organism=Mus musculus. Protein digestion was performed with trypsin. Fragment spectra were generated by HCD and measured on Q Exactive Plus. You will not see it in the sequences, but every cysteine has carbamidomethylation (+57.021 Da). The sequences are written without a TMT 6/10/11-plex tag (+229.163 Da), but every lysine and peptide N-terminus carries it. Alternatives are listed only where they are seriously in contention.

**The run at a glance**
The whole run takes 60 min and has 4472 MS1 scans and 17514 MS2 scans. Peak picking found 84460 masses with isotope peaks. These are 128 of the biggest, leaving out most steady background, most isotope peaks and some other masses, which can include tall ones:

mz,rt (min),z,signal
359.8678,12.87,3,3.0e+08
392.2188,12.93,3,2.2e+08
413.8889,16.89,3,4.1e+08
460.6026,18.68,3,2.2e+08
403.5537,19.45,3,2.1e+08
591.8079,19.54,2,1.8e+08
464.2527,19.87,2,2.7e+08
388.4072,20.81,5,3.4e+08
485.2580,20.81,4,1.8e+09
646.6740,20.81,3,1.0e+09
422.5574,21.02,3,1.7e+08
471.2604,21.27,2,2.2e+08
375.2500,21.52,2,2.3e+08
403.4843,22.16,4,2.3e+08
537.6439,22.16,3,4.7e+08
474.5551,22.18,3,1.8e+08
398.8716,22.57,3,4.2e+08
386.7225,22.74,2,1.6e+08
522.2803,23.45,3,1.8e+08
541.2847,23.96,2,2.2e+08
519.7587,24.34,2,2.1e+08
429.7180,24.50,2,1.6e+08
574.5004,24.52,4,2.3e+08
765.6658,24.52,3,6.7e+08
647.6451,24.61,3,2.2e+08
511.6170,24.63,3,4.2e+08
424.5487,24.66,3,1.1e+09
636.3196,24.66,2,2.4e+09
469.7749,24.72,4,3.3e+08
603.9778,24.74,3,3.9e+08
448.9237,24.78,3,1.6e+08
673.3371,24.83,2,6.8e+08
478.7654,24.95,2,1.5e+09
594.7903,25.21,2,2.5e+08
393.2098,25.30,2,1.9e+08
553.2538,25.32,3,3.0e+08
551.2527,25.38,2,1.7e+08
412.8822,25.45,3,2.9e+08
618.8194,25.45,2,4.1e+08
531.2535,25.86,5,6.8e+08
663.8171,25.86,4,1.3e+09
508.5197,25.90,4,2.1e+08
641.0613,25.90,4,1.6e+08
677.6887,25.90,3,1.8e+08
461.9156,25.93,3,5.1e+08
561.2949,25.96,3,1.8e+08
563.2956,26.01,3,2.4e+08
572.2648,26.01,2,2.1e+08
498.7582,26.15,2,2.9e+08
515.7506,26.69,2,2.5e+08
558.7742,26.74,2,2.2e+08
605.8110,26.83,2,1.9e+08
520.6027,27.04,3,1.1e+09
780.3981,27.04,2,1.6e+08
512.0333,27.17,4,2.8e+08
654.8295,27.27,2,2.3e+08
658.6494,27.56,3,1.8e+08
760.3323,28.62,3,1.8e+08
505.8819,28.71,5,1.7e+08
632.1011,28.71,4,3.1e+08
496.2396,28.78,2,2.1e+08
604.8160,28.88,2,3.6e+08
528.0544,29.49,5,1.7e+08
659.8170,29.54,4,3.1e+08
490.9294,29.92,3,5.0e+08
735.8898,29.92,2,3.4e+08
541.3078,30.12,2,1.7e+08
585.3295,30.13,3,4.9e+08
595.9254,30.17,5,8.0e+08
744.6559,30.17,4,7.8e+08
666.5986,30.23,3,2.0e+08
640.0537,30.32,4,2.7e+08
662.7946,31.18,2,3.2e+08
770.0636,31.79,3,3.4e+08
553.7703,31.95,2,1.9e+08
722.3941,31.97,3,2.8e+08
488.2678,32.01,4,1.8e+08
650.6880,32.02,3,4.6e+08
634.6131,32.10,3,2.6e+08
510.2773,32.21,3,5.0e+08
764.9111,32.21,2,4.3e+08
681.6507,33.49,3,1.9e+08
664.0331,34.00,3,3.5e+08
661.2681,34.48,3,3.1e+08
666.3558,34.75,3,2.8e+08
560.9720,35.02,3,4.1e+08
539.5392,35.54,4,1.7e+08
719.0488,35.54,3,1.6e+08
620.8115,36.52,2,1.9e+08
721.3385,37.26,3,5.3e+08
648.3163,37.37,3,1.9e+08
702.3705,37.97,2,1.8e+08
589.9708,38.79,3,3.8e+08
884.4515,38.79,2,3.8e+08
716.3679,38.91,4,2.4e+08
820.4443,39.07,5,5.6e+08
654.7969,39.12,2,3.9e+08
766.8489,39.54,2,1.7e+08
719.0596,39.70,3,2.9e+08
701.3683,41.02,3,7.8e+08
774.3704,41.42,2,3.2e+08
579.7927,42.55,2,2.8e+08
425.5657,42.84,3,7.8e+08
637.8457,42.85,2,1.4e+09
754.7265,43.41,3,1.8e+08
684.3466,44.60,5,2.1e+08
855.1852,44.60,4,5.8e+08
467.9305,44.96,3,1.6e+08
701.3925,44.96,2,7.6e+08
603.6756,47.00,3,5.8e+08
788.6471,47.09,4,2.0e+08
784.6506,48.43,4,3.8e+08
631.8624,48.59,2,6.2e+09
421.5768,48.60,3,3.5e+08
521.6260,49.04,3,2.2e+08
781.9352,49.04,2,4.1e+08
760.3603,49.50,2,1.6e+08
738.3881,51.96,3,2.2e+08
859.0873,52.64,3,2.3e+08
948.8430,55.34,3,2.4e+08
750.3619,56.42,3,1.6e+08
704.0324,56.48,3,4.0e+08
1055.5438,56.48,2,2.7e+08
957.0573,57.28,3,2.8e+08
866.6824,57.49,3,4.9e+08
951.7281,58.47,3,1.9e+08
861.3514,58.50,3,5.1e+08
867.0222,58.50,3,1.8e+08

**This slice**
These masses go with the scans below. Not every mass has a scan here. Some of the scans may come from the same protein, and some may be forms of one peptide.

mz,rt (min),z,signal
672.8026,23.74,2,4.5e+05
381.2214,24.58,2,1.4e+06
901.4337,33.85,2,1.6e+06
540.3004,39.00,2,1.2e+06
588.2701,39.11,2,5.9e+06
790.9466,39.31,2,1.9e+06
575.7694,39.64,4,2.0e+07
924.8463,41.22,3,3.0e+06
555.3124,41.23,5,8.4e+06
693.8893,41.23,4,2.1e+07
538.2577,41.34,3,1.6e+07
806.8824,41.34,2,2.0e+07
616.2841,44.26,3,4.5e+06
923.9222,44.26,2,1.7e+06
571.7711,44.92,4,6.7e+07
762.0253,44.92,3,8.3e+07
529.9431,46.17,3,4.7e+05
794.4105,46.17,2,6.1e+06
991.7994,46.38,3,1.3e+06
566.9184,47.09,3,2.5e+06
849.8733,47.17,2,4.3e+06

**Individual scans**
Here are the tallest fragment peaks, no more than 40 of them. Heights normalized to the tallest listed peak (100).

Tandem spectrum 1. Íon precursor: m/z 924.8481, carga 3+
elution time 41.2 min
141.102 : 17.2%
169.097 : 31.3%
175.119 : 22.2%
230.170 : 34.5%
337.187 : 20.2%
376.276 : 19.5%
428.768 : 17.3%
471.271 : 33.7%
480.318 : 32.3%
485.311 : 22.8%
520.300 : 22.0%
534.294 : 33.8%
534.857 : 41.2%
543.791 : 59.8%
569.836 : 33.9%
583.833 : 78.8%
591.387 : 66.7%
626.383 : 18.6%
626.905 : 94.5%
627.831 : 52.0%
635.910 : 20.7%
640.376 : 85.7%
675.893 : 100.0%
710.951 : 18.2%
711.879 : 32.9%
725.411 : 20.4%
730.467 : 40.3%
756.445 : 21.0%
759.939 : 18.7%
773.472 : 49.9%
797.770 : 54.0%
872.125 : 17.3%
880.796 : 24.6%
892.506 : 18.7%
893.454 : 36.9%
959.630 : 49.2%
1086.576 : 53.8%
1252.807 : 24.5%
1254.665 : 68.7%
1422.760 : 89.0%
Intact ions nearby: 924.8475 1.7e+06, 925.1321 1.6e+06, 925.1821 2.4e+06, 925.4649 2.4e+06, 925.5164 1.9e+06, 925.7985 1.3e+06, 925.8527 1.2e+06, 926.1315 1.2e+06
Candidate: AKS[Phospho]ELVLAPAPAPAATHSPLHR, 90%
Protein: Sphingosine kinase 2 (Sphk2, Q9JIA7)
Fragment assignments:
ion	m/z
internal-AP-28	141.102
internal-AP	169.097
y1	175.119
whole tag	230.170
internal-APAP	337.187
b4-98^2	428.768
b5-98^2	485.311
b5^2	534.294
y10^2	543.791
b6^2	583.833
b7-98^2	591.387
b8-98^2	626.905
y12^2	627.831
b7^2	640.376
b8^2	675.893
b10-98^2	710.951
y14^2	711.879
b10^2	759.939
b13^2	892.506
y10	1086.576
b8-98	1252.807
y12	1254.665
y14	1422.760

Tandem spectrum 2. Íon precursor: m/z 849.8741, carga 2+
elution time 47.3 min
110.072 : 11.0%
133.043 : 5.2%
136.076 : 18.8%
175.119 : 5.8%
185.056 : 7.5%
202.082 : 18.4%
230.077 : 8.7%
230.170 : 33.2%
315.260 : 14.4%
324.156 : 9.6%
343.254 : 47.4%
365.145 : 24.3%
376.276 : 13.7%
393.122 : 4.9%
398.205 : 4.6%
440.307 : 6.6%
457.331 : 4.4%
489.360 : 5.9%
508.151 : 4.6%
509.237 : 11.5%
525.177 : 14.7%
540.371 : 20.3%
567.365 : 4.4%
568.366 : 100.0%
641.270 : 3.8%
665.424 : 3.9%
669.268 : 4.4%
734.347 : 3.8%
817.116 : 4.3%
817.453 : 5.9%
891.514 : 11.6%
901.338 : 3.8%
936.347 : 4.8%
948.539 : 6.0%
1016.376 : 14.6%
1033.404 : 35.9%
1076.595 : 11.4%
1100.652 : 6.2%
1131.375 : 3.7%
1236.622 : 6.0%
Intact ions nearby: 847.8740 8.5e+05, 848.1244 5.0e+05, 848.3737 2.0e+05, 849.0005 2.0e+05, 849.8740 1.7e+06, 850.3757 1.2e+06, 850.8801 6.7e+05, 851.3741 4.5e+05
Candidate: LPQPPEGQCYS[Phospho]N, 99%
Protein: Ubiquitin-conjugating enzyme E2 variant 1 (Ube2v1, Q9CZY3)
Fragment assignments:
ion	m/z
C(cam) immonium	133.043
Y immonium	136.076
y2-98	202.082
whole tag	230.170
a1	315.260
internal-PPE	324.156
b1	343.254
y3-98	365.145
b2	440.307
internal-PPEGQ	509.237
y4-98	525.177
a3	540.371
b3	568.366
b4	665.424
internal-PPEGQC	669.268
b6	891.514
y8-98	936.347
b7	948.539
y9-98	1033.404
b8	1076.595
y9	1131.375
b9	1236.622

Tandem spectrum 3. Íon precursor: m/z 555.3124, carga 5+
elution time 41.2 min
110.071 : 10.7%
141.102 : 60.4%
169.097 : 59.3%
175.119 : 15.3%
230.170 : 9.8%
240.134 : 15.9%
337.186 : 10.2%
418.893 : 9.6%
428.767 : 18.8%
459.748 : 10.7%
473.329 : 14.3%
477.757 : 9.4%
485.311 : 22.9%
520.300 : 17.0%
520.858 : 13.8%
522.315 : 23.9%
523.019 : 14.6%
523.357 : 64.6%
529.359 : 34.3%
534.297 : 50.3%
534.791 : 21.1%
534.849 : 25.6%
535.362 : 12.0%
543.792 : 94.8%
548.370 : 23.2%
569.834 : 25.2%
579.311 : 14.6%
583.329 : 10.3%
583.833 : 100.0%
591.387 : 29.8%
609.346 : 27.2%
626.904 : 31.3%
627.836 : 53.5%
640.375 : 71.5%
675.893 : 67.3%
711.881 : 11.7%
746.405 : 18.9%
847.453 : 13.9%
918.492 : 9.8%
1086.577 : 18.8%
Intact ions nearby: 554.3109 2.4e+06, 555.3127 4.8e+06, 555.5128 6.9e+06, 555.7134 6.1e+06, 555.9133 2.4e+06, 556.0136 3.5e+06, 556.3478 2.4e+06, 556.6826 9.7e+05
Same neutral mass as scan 1, at another charge and at about the same time. Shared peaks include scan 1's b6^2, b7^2, b8^2, y1, y10, y10^2, y12^2 and y14^2.
Candidate: AKS[Phospho]ELVLAPAPAPAATHSPLHR, 99%
Protein: Sphingosine kinase 2 (Sphk2, Q9JIA7)
Fragment assignments:
ion	m/z
H immonium	110.071
internal-AP-28	141.102
internal-AP	169.097
y1	175.119
whole tag	230.170
internal-APA	240.134
internal-APAP	337.186
y12^3	418.893
b4-98^2	428.767
y8^2	459.748
b4^2	477.757
b5-98^2	485.311
y4	522.315
b5^2	534.297
y10-18^2	534.791
b6-98^2	534.849
y10^2	543.792
y11^2	579.311
b6^2	583.833
b7-98^2	591.387
y5	609.346
b8-98^2	626.904
y12^2	627.836
b7^2	640.375
b8^2	675.893
y14^2	711.881
y6	746.405
y7	847.453
y8	918.492
y10	1086.577

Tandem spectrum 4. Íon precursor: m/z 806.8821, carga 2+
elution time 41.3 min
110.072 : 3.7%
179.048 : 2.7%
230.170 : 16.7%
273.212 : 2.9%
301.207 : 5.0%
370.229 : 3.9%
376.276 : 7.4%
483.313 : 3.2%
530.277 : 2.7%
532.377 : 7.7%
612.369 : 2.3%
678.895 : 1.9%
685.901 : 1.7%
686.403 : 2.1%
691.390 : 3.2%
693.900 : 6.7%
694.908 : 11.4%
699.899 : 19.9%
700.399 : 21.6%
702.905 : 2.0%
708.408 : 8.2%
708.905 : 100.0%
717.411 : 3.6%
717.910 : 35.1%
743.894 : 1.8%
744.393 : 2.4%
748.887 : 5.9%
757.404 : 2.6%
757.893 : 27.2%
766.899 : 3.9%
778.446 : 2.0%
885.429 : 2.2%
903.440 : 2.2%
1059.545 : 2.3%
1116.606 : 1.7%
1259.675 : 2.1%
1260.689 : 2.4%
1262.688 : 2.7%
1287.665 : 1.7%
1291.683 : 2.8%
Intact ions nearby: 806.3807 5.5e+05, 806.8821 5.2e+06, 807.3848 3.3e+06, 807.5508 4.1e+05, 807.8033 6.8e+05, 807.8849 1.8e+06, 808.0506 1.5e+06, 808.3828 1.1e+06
Candidate: AS[Phospho]LS[Phospho]SMDRK, 50%; or AS[Phospho]LSS[Phospho]MDRK, 45%; or ASLS[Phospho]S[Phospho]MDRK, 5%
Positional isomers that this scan does not fully resolve.
Protein: Transporter (Slc6a12, Q8VCS9)
Fragment assignments for the first candidate:
ion	m/z
whole tag	230.170
a1	273.212
b1	301.207
b2-98	370.229
y1	376.276
b3-98	483.313
y2	532.377
precursor-98^2	757.893
y4	778.446

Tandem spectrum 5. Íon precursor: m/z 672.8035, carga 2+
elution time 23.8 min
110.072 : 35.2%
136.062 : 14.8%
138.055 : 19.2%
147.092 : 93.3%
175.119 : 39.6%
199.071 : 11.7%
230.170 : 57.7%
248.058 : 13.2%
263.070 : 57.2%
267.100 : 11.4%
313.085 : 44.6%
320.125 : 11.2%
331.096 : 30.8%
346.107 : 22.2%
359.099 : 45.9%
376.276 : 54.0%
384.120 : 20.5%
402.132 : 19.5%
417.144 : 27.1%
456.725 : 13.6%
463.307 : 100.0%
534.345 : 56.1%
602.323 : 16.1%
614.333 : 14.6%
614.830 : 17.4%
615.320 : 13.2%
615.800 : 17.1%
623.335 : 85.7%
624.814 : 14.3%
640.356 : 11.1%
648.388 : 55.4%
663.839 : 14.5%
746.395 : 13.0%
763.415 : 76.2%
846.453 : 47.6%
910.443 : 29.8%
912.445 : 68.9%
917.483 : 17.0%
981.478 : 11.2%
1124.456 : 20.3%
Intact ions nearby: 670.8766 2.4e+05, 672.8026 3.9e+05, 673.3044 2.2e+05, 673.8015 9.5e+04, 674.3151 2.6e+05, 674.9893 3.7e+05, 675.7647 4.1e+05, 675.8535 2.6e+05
Candidate: no confident match

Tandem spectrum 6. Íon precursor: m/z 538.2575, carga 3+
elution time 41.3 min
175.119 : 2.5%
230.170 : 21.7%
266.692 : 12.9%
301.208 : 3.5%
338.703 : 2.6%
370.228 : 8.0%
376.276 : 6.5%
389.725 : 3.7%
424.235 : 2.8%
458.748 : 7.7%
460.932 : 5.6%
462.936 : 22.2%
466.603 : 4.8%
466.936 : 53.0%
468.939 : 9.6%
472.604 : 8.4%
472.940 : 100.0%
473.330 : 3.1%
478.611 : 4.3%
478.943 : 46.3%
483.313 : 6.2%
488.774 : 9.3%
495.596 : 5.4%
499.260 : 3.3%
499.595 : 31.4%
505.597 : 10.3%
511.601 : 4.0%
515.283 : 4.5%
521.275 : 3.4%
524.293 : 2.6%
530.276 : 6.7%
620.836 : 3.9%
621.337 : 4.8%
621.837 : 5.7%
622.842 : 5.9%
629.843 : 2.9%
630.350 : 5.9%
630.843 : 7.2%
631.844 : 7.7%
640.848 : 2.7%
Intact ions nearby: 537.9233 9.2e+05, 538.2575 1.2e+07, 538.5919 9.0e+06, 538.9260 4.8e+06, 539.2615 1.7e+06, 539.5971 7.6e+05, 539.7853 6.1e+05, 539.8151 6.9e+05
Candidate: AS[Phospho]LSS[Phospho]MDRK, 80%; or AS[Phospho]LS[Phospho]SMDRK, 5%
Positional isomers that this scan does not fully resolve.
Protein: Transporter (Slc6a12, Q8VCS9)
Fragment assignments for the first candidate:
ion	m/z
whole tag	230.170
y2^2	266.692
b1	301.208
b2-98	370.228
y1	376.276
y4^2	389.725
y5-98^2	424.235
b3-98	483.313
precursor-98^3	505.597
y7-98^2	524.293

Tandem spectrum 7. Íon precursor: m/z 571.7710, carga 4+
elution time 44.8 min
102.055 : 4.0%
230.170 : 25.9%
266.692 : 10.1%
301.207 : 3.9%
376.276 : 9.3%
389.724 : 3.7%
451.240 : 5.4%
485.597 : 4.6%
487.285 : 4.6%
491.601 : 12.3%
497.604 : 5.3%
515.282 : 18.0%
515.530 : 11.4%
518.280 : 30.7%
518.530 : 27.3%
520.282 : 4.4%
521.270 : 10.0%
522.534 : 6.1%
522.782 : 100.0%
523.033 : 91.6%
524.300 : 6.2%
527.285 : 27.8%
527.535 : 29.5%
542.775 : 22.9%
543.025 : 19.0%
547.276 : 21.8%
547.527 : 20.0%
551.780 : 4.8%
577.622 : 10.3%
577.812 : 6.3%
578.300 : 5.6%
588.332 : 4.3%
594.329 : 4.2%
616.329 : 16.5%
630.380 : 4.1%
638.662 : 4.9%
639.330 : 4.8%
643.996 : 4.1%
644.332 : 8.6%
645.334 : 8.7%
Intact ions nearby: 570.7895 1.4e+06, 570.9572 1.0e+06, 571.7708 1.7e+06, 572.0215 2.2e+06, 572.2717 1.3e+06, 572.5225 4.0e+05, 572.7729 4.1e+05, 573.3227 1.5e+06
Candidate: AWEERAS[Phospho]LS[Phospho]SMDRK, 50%; or AWEERAS[Phospho]LSS[Phospho]MDRK, 45%
Positional isomers that this scan does not fully resolve.
Protein: Transporter (Slc6a12, Q8VCS9)
Fragment assignments for the first candidate:
ion	m/z
E immonium	102.055
whole tag	230.170
y2^2	266.692
b1	301.207
y1	376.276
y4^2	389.724
b5^2	451.240
b2	487.285
b7-98^2	521.270
y7-98^2	524.300
precursor-98^4	547.276
precursor-98^4 M+1	547.527
b8-98^2	577.812
a3	588.332
b3	616.329
y3-17	630.380

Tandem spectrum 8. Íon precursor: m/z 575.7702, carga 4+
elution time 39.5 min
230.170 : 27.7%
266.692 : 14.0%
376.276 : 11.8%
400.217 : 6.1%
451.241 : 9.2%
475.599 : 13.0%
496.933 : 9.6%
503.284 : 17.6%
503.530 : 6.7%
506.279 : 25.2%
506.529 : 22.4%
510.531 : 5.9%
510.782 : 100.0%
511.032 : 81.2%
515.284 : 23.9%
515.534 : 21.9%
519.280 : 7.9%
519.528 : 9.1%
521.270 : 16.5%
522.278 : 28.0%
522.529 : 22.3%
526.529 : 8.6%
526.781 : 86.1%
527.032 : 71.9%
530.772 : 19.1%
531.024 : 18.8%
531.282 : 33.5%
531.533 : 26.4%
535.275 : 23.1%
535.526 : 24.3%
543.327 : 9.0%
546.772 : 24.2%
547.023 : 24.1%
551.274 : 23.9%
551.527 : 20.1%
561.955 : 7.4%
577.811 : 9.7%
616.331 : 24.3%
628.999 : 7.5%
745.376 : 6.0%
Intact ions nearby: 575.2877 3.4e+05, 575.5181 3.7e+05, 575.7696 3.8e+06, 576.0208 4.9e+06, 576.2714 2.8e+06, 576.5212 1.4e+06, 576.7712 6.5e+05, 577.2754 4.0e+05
Candidate: AWEERAS[Phospho]LSS[Phospho]M[Oxidation]DRK, 45%; or AWEERAS[Phospho]LS[Phospho]SM[Oxidation]DRK, 40%
Positional isomers that this scan does not fully resolve.
Protein: Transporter (Slc6a12, Q8VCS9)
Fragment assignments for the first candidate:
ion	m/z
whole tag	230.170
y2^2	266.692
y1	376.276
b5^2	451.241
b7-98^2	521.270
precursor-98^4	551.274
precursor-98^4 M+1	551.527
b8-98^2	577.811
b3	616.331
b4	745.376

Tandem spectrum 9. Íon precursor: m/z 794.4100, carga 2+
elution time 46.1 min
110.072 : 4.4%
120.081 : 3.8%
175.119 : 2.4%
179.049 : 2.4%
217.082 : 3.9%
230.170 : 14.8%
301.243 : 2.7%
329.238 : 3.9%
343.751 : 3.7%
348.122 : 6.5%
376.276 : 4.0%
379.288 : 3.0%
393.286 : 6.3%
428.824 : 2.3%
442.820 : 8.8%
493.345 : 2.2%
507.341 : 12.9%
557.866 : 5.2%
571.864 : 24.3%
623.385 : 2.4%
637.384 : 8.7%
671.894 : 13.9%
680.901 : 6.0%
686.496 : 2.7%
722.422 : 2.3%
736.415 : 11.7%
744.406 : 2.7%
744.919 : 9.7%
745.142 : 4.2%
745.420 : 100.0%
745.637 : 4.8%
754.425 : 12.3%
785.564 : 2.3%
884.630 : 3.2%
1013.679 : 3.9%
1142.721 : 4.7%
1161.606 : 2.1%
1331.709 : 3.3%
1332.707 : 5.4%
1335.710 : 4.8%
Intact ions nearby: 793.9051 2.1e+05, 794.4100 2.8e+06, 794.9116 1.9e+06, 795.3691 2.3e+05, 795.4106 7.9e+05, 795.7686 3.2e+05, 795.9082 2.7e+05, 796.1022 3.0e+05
Candidate: VKVVEEMS[Phospho]E, 99%
Protein: H/ACA ribonucleoprotein complex subunit DKC1 (Dkc1, Q9ESX5)
Fragment assignments:
ion	m/z
y2-98	217.082
whole tag	230.170
a1	301.243
b1	329.238
y3-98	348.122
b4^2	442.820
b5^2	507.341
b6^2	571.864
b7^2	637.384
b8-98^2	671.894
b2	686.496
precursor-98^2	745.420
b3	785.564
b4	884.630
b5	1013.679
b6	1142.721
y8-98	1161.606

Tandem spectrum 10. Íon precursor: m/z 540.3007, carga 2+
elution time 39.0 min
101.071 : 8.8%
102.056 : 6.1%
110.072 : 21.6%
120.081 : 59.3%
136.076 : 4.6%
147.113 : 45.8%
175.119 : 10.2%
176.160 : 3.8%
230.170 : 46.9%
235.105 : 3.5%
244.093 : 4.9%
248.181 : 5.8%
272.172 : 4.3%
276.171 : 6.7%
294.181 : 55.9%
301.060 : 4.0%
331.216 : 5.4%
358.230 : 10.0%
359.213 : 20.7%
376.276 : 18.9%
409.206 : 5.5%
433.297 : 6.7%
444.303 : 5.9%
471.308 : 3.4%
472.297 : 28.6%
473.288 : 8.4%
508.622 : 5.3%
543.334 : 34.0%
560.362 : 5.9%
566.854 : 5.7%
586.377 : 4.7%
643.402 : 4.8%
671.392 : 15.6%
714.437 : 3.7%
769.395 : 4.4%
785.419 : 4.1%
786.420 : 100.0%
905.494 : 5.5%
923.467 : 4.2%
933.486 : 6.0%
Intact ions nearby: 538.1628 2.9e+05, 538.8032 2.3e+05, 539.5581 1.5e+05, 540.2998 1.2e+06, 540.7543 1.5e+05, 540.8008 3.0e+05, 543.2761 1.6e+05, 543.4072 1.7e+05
Candidate: ELASSSTR, 65%
Protein: Collagen alpha-1(XVII) chain (Col17a1, Q07563), if the peptide is right
Fragment assignments:
ion	m/z
E immonium	102.056
y1	175.119
whole tag	230.170
a1	331.216
b1	359.213
a2	444.303
b2	472.297
b3	543.334
b6-18	786.420

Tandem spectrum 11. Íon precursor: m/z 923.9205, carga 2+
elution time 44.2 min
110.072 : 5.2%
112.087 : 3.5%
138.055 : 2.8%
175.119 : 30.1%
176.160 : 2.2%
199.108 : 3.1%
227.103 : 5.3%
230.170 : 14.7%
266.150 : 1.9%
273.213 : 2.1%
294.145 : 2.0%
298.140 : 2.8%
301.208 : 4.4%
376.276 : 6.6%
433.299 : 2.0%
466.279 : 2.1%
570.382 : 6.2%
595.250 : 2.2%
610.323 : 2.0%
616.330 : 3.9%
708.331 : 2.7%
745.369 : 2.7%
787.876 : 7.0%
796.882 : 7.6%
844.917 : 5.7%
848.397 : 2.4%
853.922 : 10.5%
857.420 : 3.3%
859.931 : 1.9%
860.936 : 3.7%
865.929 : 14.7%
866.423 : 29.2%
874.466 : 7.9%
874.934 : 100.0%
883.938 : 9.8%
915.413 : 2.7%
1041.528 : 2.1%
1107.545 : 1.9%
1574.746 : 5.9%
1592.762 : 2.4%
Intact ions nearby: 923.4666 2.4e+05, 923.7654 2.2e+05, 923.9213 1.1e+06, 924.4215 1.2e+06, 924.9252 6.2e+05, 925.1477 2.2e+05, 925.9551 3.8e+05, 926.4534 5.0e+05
Candidate: AWEERAS[Phospho]LSSMDR, 99%
Protein: Transporter (Slc6a12, Q8VCS9)
Fragment assignments:
ion	m/z
R-17 immonium	112.087
y1	175.119
whole tag	230.170
a1	273.213
b1	301.208
y5	595.250
b3	616.330
y6	708.331
b4	745.369
b12-98^2	787.876
y8-98	848.397
precursor-98^2	874.934
precursor-17^2	915.413
b7-98	1041.528
b12-98	1574.746

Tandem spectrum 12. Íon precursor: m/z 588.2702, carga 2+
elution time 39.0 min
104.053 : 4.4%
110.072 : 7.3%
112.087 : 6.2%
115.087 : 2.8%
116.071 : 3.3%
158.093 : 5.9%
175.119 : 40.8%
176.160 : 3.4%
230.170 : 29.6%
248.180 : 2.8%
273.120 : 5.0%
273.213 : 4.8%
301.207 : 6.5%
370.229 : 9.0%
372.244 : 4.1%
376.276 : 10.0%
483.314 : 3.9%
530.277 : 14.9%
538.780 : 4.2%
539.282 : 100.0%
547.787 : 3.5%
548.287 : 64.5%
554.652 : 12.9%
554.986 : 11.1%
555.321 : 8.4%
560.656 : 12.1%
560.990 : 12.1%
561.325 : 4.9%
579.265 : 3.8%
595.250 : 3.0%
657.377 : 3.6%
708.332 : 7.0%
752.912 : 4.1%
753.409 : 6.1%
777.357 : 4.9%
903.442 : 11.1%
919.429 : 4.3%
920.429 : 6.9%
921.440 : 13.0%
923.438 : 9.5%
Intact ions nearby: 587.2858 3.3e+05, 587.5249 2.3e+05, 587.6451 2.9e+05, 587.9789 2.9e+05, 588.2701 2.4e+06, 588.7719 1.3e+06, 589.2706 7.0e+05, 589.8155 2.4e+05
Against scan 11, this peptide measures about 671.30 Da lighter. The peaks in common include scan 11's b1, y1, y5 and y6.
Candidate: AS[Phospho]LSSMDR, 99%
Protein: Transporter (Slc6a12, Q8VCS9)
Fragment assignments:
ion	m/z
M immonium	104.053
R-17 immonium	112.087
y1-17	158.093
y1	175.119
whole tag	230.170
y2-17	273.120
a1	273.213
b1	301.207
b2-98	370.229
b3-98	483.314
precursor-98^2	539.282
precursor-18^2	579.265
y5	595.250
b5-98	657.377
y6	708.332
y7-98	777.357
b7-98	903.442

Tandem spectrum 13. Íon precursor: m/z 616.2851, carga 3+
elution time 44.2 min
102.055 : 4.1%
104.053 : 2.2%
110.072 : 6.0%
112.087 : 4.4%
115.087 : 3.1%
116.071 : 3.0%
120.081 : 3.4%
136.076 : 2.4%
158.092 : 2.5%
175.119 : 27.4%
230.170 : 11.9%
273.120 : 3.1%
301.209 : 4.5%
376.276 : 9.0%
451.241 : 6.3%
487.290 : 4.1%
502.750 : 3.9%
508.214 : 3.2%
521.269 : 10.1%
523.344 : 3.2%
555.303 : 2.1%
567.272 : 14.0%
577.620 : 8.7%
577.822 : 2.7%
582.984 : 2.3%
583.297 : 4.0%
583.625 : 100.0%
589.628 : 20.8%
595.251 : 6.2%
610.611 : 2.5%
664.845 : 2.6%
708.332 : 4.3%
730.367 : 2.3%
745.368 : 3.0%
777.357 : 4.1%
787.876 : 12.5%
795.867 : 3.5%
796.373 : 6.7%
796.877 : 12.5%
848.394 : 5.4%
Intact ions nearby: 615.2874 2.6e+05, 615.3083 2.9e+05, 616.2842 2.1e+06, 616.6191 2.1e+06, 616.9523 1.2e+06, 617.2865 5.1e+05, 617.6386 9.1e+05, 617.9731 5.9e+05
Same neutral mass as scan 11, at another charge and at about the same time. Recurring here: that scan's b1, b4, y1, y5 and y6.
Candidate: AWEERAS[Phospho]LSSMDR, 99%
Protein: Transporter (Slc6a12, Q8VCS9)
Fragment assignments:
ion	m/z
E immonium	102.055
M immonium	104.053
R-17 immonium	112.087
y1-17	158.092
y1	175.119
whole tag	230.170
y2-17	273.120
b1	301.209
b5^2	451.241
b2	487.290
y9-98^2	502.750
y4	508.214
b7-98^2	521.269
y10-98^2	567.272
b8-98^2	577.822
precursor-98^3	583.625
y5	595.251
precursor-17^3	610.611
b10-98^2	664.845
y6	708.332
b11-98^2	730.367
b4	745.368
y7-98	777.357
b12-98^2	787.876
y8-98	848.394

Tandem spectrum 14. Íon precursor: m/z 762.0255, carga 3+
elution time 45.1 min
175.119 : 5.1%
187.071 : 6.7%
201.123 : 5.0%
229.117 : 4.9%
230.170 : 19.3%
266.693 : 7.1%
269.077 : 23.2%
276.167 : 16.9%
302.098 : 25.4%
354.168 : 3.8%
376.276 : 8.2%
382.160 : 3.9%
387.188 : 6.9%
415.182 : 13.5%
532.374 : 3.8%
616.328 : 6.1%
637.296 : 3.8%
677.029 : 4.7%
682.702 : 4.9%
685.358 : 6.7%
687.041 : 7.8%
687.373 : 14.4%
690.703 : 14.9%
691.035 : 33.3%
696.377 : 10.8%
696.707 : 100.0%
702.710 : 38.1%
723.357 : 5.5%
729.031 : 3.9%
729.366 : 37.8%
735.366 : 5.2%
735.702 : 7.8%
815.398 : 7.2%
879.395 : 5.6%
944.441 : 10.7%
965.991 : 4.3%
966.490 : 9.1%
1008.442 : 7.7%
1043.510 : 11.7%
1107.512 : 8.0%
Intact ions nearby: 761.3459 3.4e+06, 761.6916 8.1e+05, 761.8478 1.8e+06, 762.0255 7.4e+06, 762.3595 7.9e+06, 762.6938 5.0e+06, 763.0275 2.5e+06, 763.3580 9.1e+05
Candidate: AWEERASLS[Phospho]S[Phospho]MDRK, 25%; or AWEERAS[Phospho]LSS[Phospho]MDRK, 20%; or AWEERAS[Phospho]LS[Phospho]SMDRK, 15%
Positional isomers that this scan does not fully resolve.
Protein: Transporter (Slc6a12, Q8VCS9), if the peptide is right
Fragment assignments for the first candidate:
ion	m/z
whole tag	230.170
y2^2	266.693
y1	376.276
y2	532.374
b3	616.328
precursor-98^3	729.366

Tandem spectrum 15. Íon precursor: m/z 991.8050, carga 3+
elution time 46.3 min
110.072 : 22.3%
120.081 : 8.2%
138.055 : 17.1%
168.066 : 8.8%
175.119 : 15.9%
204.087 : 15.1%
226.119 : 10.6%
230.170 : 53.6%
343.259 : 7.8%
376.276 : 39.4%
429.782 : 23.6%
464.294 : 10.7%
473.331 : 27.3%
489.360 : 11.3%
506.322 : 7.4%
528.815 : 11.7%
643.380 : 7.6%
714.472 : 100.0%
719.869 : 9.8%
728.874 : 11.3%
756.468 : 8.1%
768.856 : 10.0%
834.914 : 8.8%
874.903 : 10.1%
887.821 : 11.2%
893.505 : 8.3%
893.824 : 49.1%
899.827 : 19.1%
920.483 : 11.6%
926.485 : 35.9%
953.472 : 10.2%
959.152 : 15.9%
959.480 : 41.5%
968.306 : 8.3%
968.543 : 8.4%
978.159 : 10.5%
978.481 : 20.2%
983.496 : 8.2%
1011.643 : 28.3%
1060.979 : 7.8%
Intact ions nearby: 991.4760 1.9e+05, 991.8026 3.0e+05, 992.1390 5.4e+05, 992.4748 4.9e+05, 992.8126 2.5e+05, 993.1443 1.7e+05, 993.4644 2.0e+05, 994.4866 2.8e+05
Candidate: KRDS[Phospho]ESES[Phospho]DET[Phospho]PTVPQLK, 45%; or KRDS[Phospho]ES[Phospho]ES[Phospho]DETPTVPQLK, 25%; or KRDS[Phospho]ES[Phospho]ESDET[Phospho]PTVPQLK, 20%
Positional isomers that this scan does not fully resolve.
Protein: H/ACA ribonucleoprotein complex subunit DKC1 (Dkc1, Q9ESX5)
Fragment assignments for the first candidate:
ion	m/z
whole tag	230.170
y1	376.276
b3^2	429.782
b4-98^2	464.294
y2	489.360
y7^2	506.322
b5-98^2	528.815
y4	714.472
y7	1011.643

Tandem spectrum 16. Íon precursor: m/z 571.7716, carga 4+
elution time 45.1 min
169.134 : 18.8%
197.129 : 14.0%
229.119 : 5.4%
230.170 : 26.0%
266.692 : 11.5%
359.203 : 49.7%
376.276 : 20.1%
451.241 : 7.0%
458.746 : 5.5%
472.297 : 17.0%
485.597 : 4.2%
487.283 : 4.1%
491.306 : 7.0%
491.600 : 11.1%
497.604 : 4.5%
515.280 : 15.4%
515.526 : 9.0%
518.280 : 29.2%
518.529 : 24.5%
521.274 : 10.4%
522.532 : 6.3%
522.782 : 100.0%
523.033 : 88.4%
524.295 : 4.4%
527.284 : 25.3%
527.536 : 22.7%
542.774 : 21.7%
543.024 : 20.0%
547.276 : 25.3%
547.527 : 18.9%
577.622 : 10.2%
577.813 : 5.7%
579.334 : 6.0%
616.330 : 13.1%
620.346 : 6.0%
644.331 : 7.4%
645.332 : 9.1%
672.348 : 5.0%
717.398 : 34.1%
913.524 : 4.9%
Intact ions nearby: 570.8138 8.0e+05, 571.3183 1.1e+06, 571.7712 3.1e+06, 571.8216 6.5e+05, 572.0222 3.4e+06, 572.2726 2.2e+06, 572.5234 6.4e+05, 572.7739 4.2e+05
Candidate: AWEERAS[Phospho]LSS[Phospho]MDRK, 50%; or AWEERAS[Phospho]LS[Phospho]SMDRK, 40%
Positional isomers that this scan does not fully resolve.
Protein: Transporter (Slc6a12, Q8VCS9)
Fragment assignments for the first candidate:
ion	m/z
whole tag	230.170
y2^2	266.692
y1	376.276
b5^2	451.241
b2	487.283
b7-98^2	521.274
y7-98^2	524.295
precursor-98^4	547.276
precursor-98^4 M+1	547.527
b8-98^2	577.813
b3	616.330

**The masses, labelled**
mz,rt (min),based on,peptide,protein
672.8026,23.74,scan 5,no label,-
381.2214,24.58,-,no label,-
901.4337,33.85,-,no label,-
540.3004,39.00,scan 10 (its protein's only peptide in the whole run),ELASSSTR (uncertain),"Col17a1, if the peptide is right (rests on one peptide)"
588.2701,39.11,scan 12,AS[Phospho]LSSMDR,Slc6a12
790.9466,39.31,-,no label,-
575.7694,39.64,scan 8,AWEERAS[Phospho]LSS[Phospho]M[Oxidation]DRK (site uncertain),Slc6a12
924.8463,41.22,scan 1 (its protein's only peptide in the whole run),AKS[Phospho]ELVLAPAPAPAATHSPLHR,Sphk2 (rests on one peptide)
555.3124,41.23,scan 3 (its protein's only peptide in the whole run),AKS[Phospho]ELVLAPAPAPAATHSPLHR,Sphk2 (rests on one peptide)
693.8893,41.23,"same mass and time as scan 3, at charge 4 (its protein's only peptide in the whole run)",AKS[Phospho]ELVLAPAPAPAATHSPLHR,Sphk2 (rests on one peptide)
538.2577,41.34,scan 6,AS[Phospho]LSS[Phospho]MDRK (site uncertain),Slc6a12
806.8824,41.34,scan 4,AS[Phospho]LS[Phospho]SMDRK (site uncertain),Slc6a12
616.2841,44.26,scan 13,AWEERAS[Phospho]LSSMDR,Slc6a12
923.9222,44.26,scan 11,AWEERAS[Phospho]LSSMDR,Slc6a12
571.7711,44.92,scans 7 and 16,AWEERAS[Phospho]LS[Phospho]SMDRK (site uncertain),Slc6a12
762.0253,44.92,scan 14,AWEERASLS[Phospho]S[Phospho]MDRK (only a guess),"Slc6a12, if the peptide is right"
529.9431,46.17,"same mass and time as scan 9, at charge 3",VKVVEEMS[Phospho]E,Dkc1
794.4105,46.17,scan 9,VKVVEEMS[Phospho]E,Dkc1
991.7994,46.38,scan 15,KRDS[Phospho]ESES[Phospho]DET[Phospho]PTVPQLK (site uncertain),Dkc1
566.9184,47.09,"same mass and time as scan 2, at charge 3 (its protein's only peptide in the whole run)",LPQPPEGQCYS[Phospho]N,Ube2v1 (rests on one peptide)
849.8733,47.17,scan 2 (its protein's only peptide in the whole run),LPQPPEGQCYS[Phospho]N,Ube2v1 (rests on one peptide)

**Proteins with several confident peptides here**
- Scans 4, 6, 7, 8, 11, 12, 13 and 16: 4 peptides of Transporter (Slc6a12, Q8VCS9). These scans cover residues 5-18 of its 628 residues. Scan 14 may belong here too.
- Scans 9 and 15: 2 peptides of H/ACA ribonucleoprotein complex subunit DKC1 (Dkc1, Q9ESX5). These scans cover residues 448-465 and 501-509 of its 509 residues.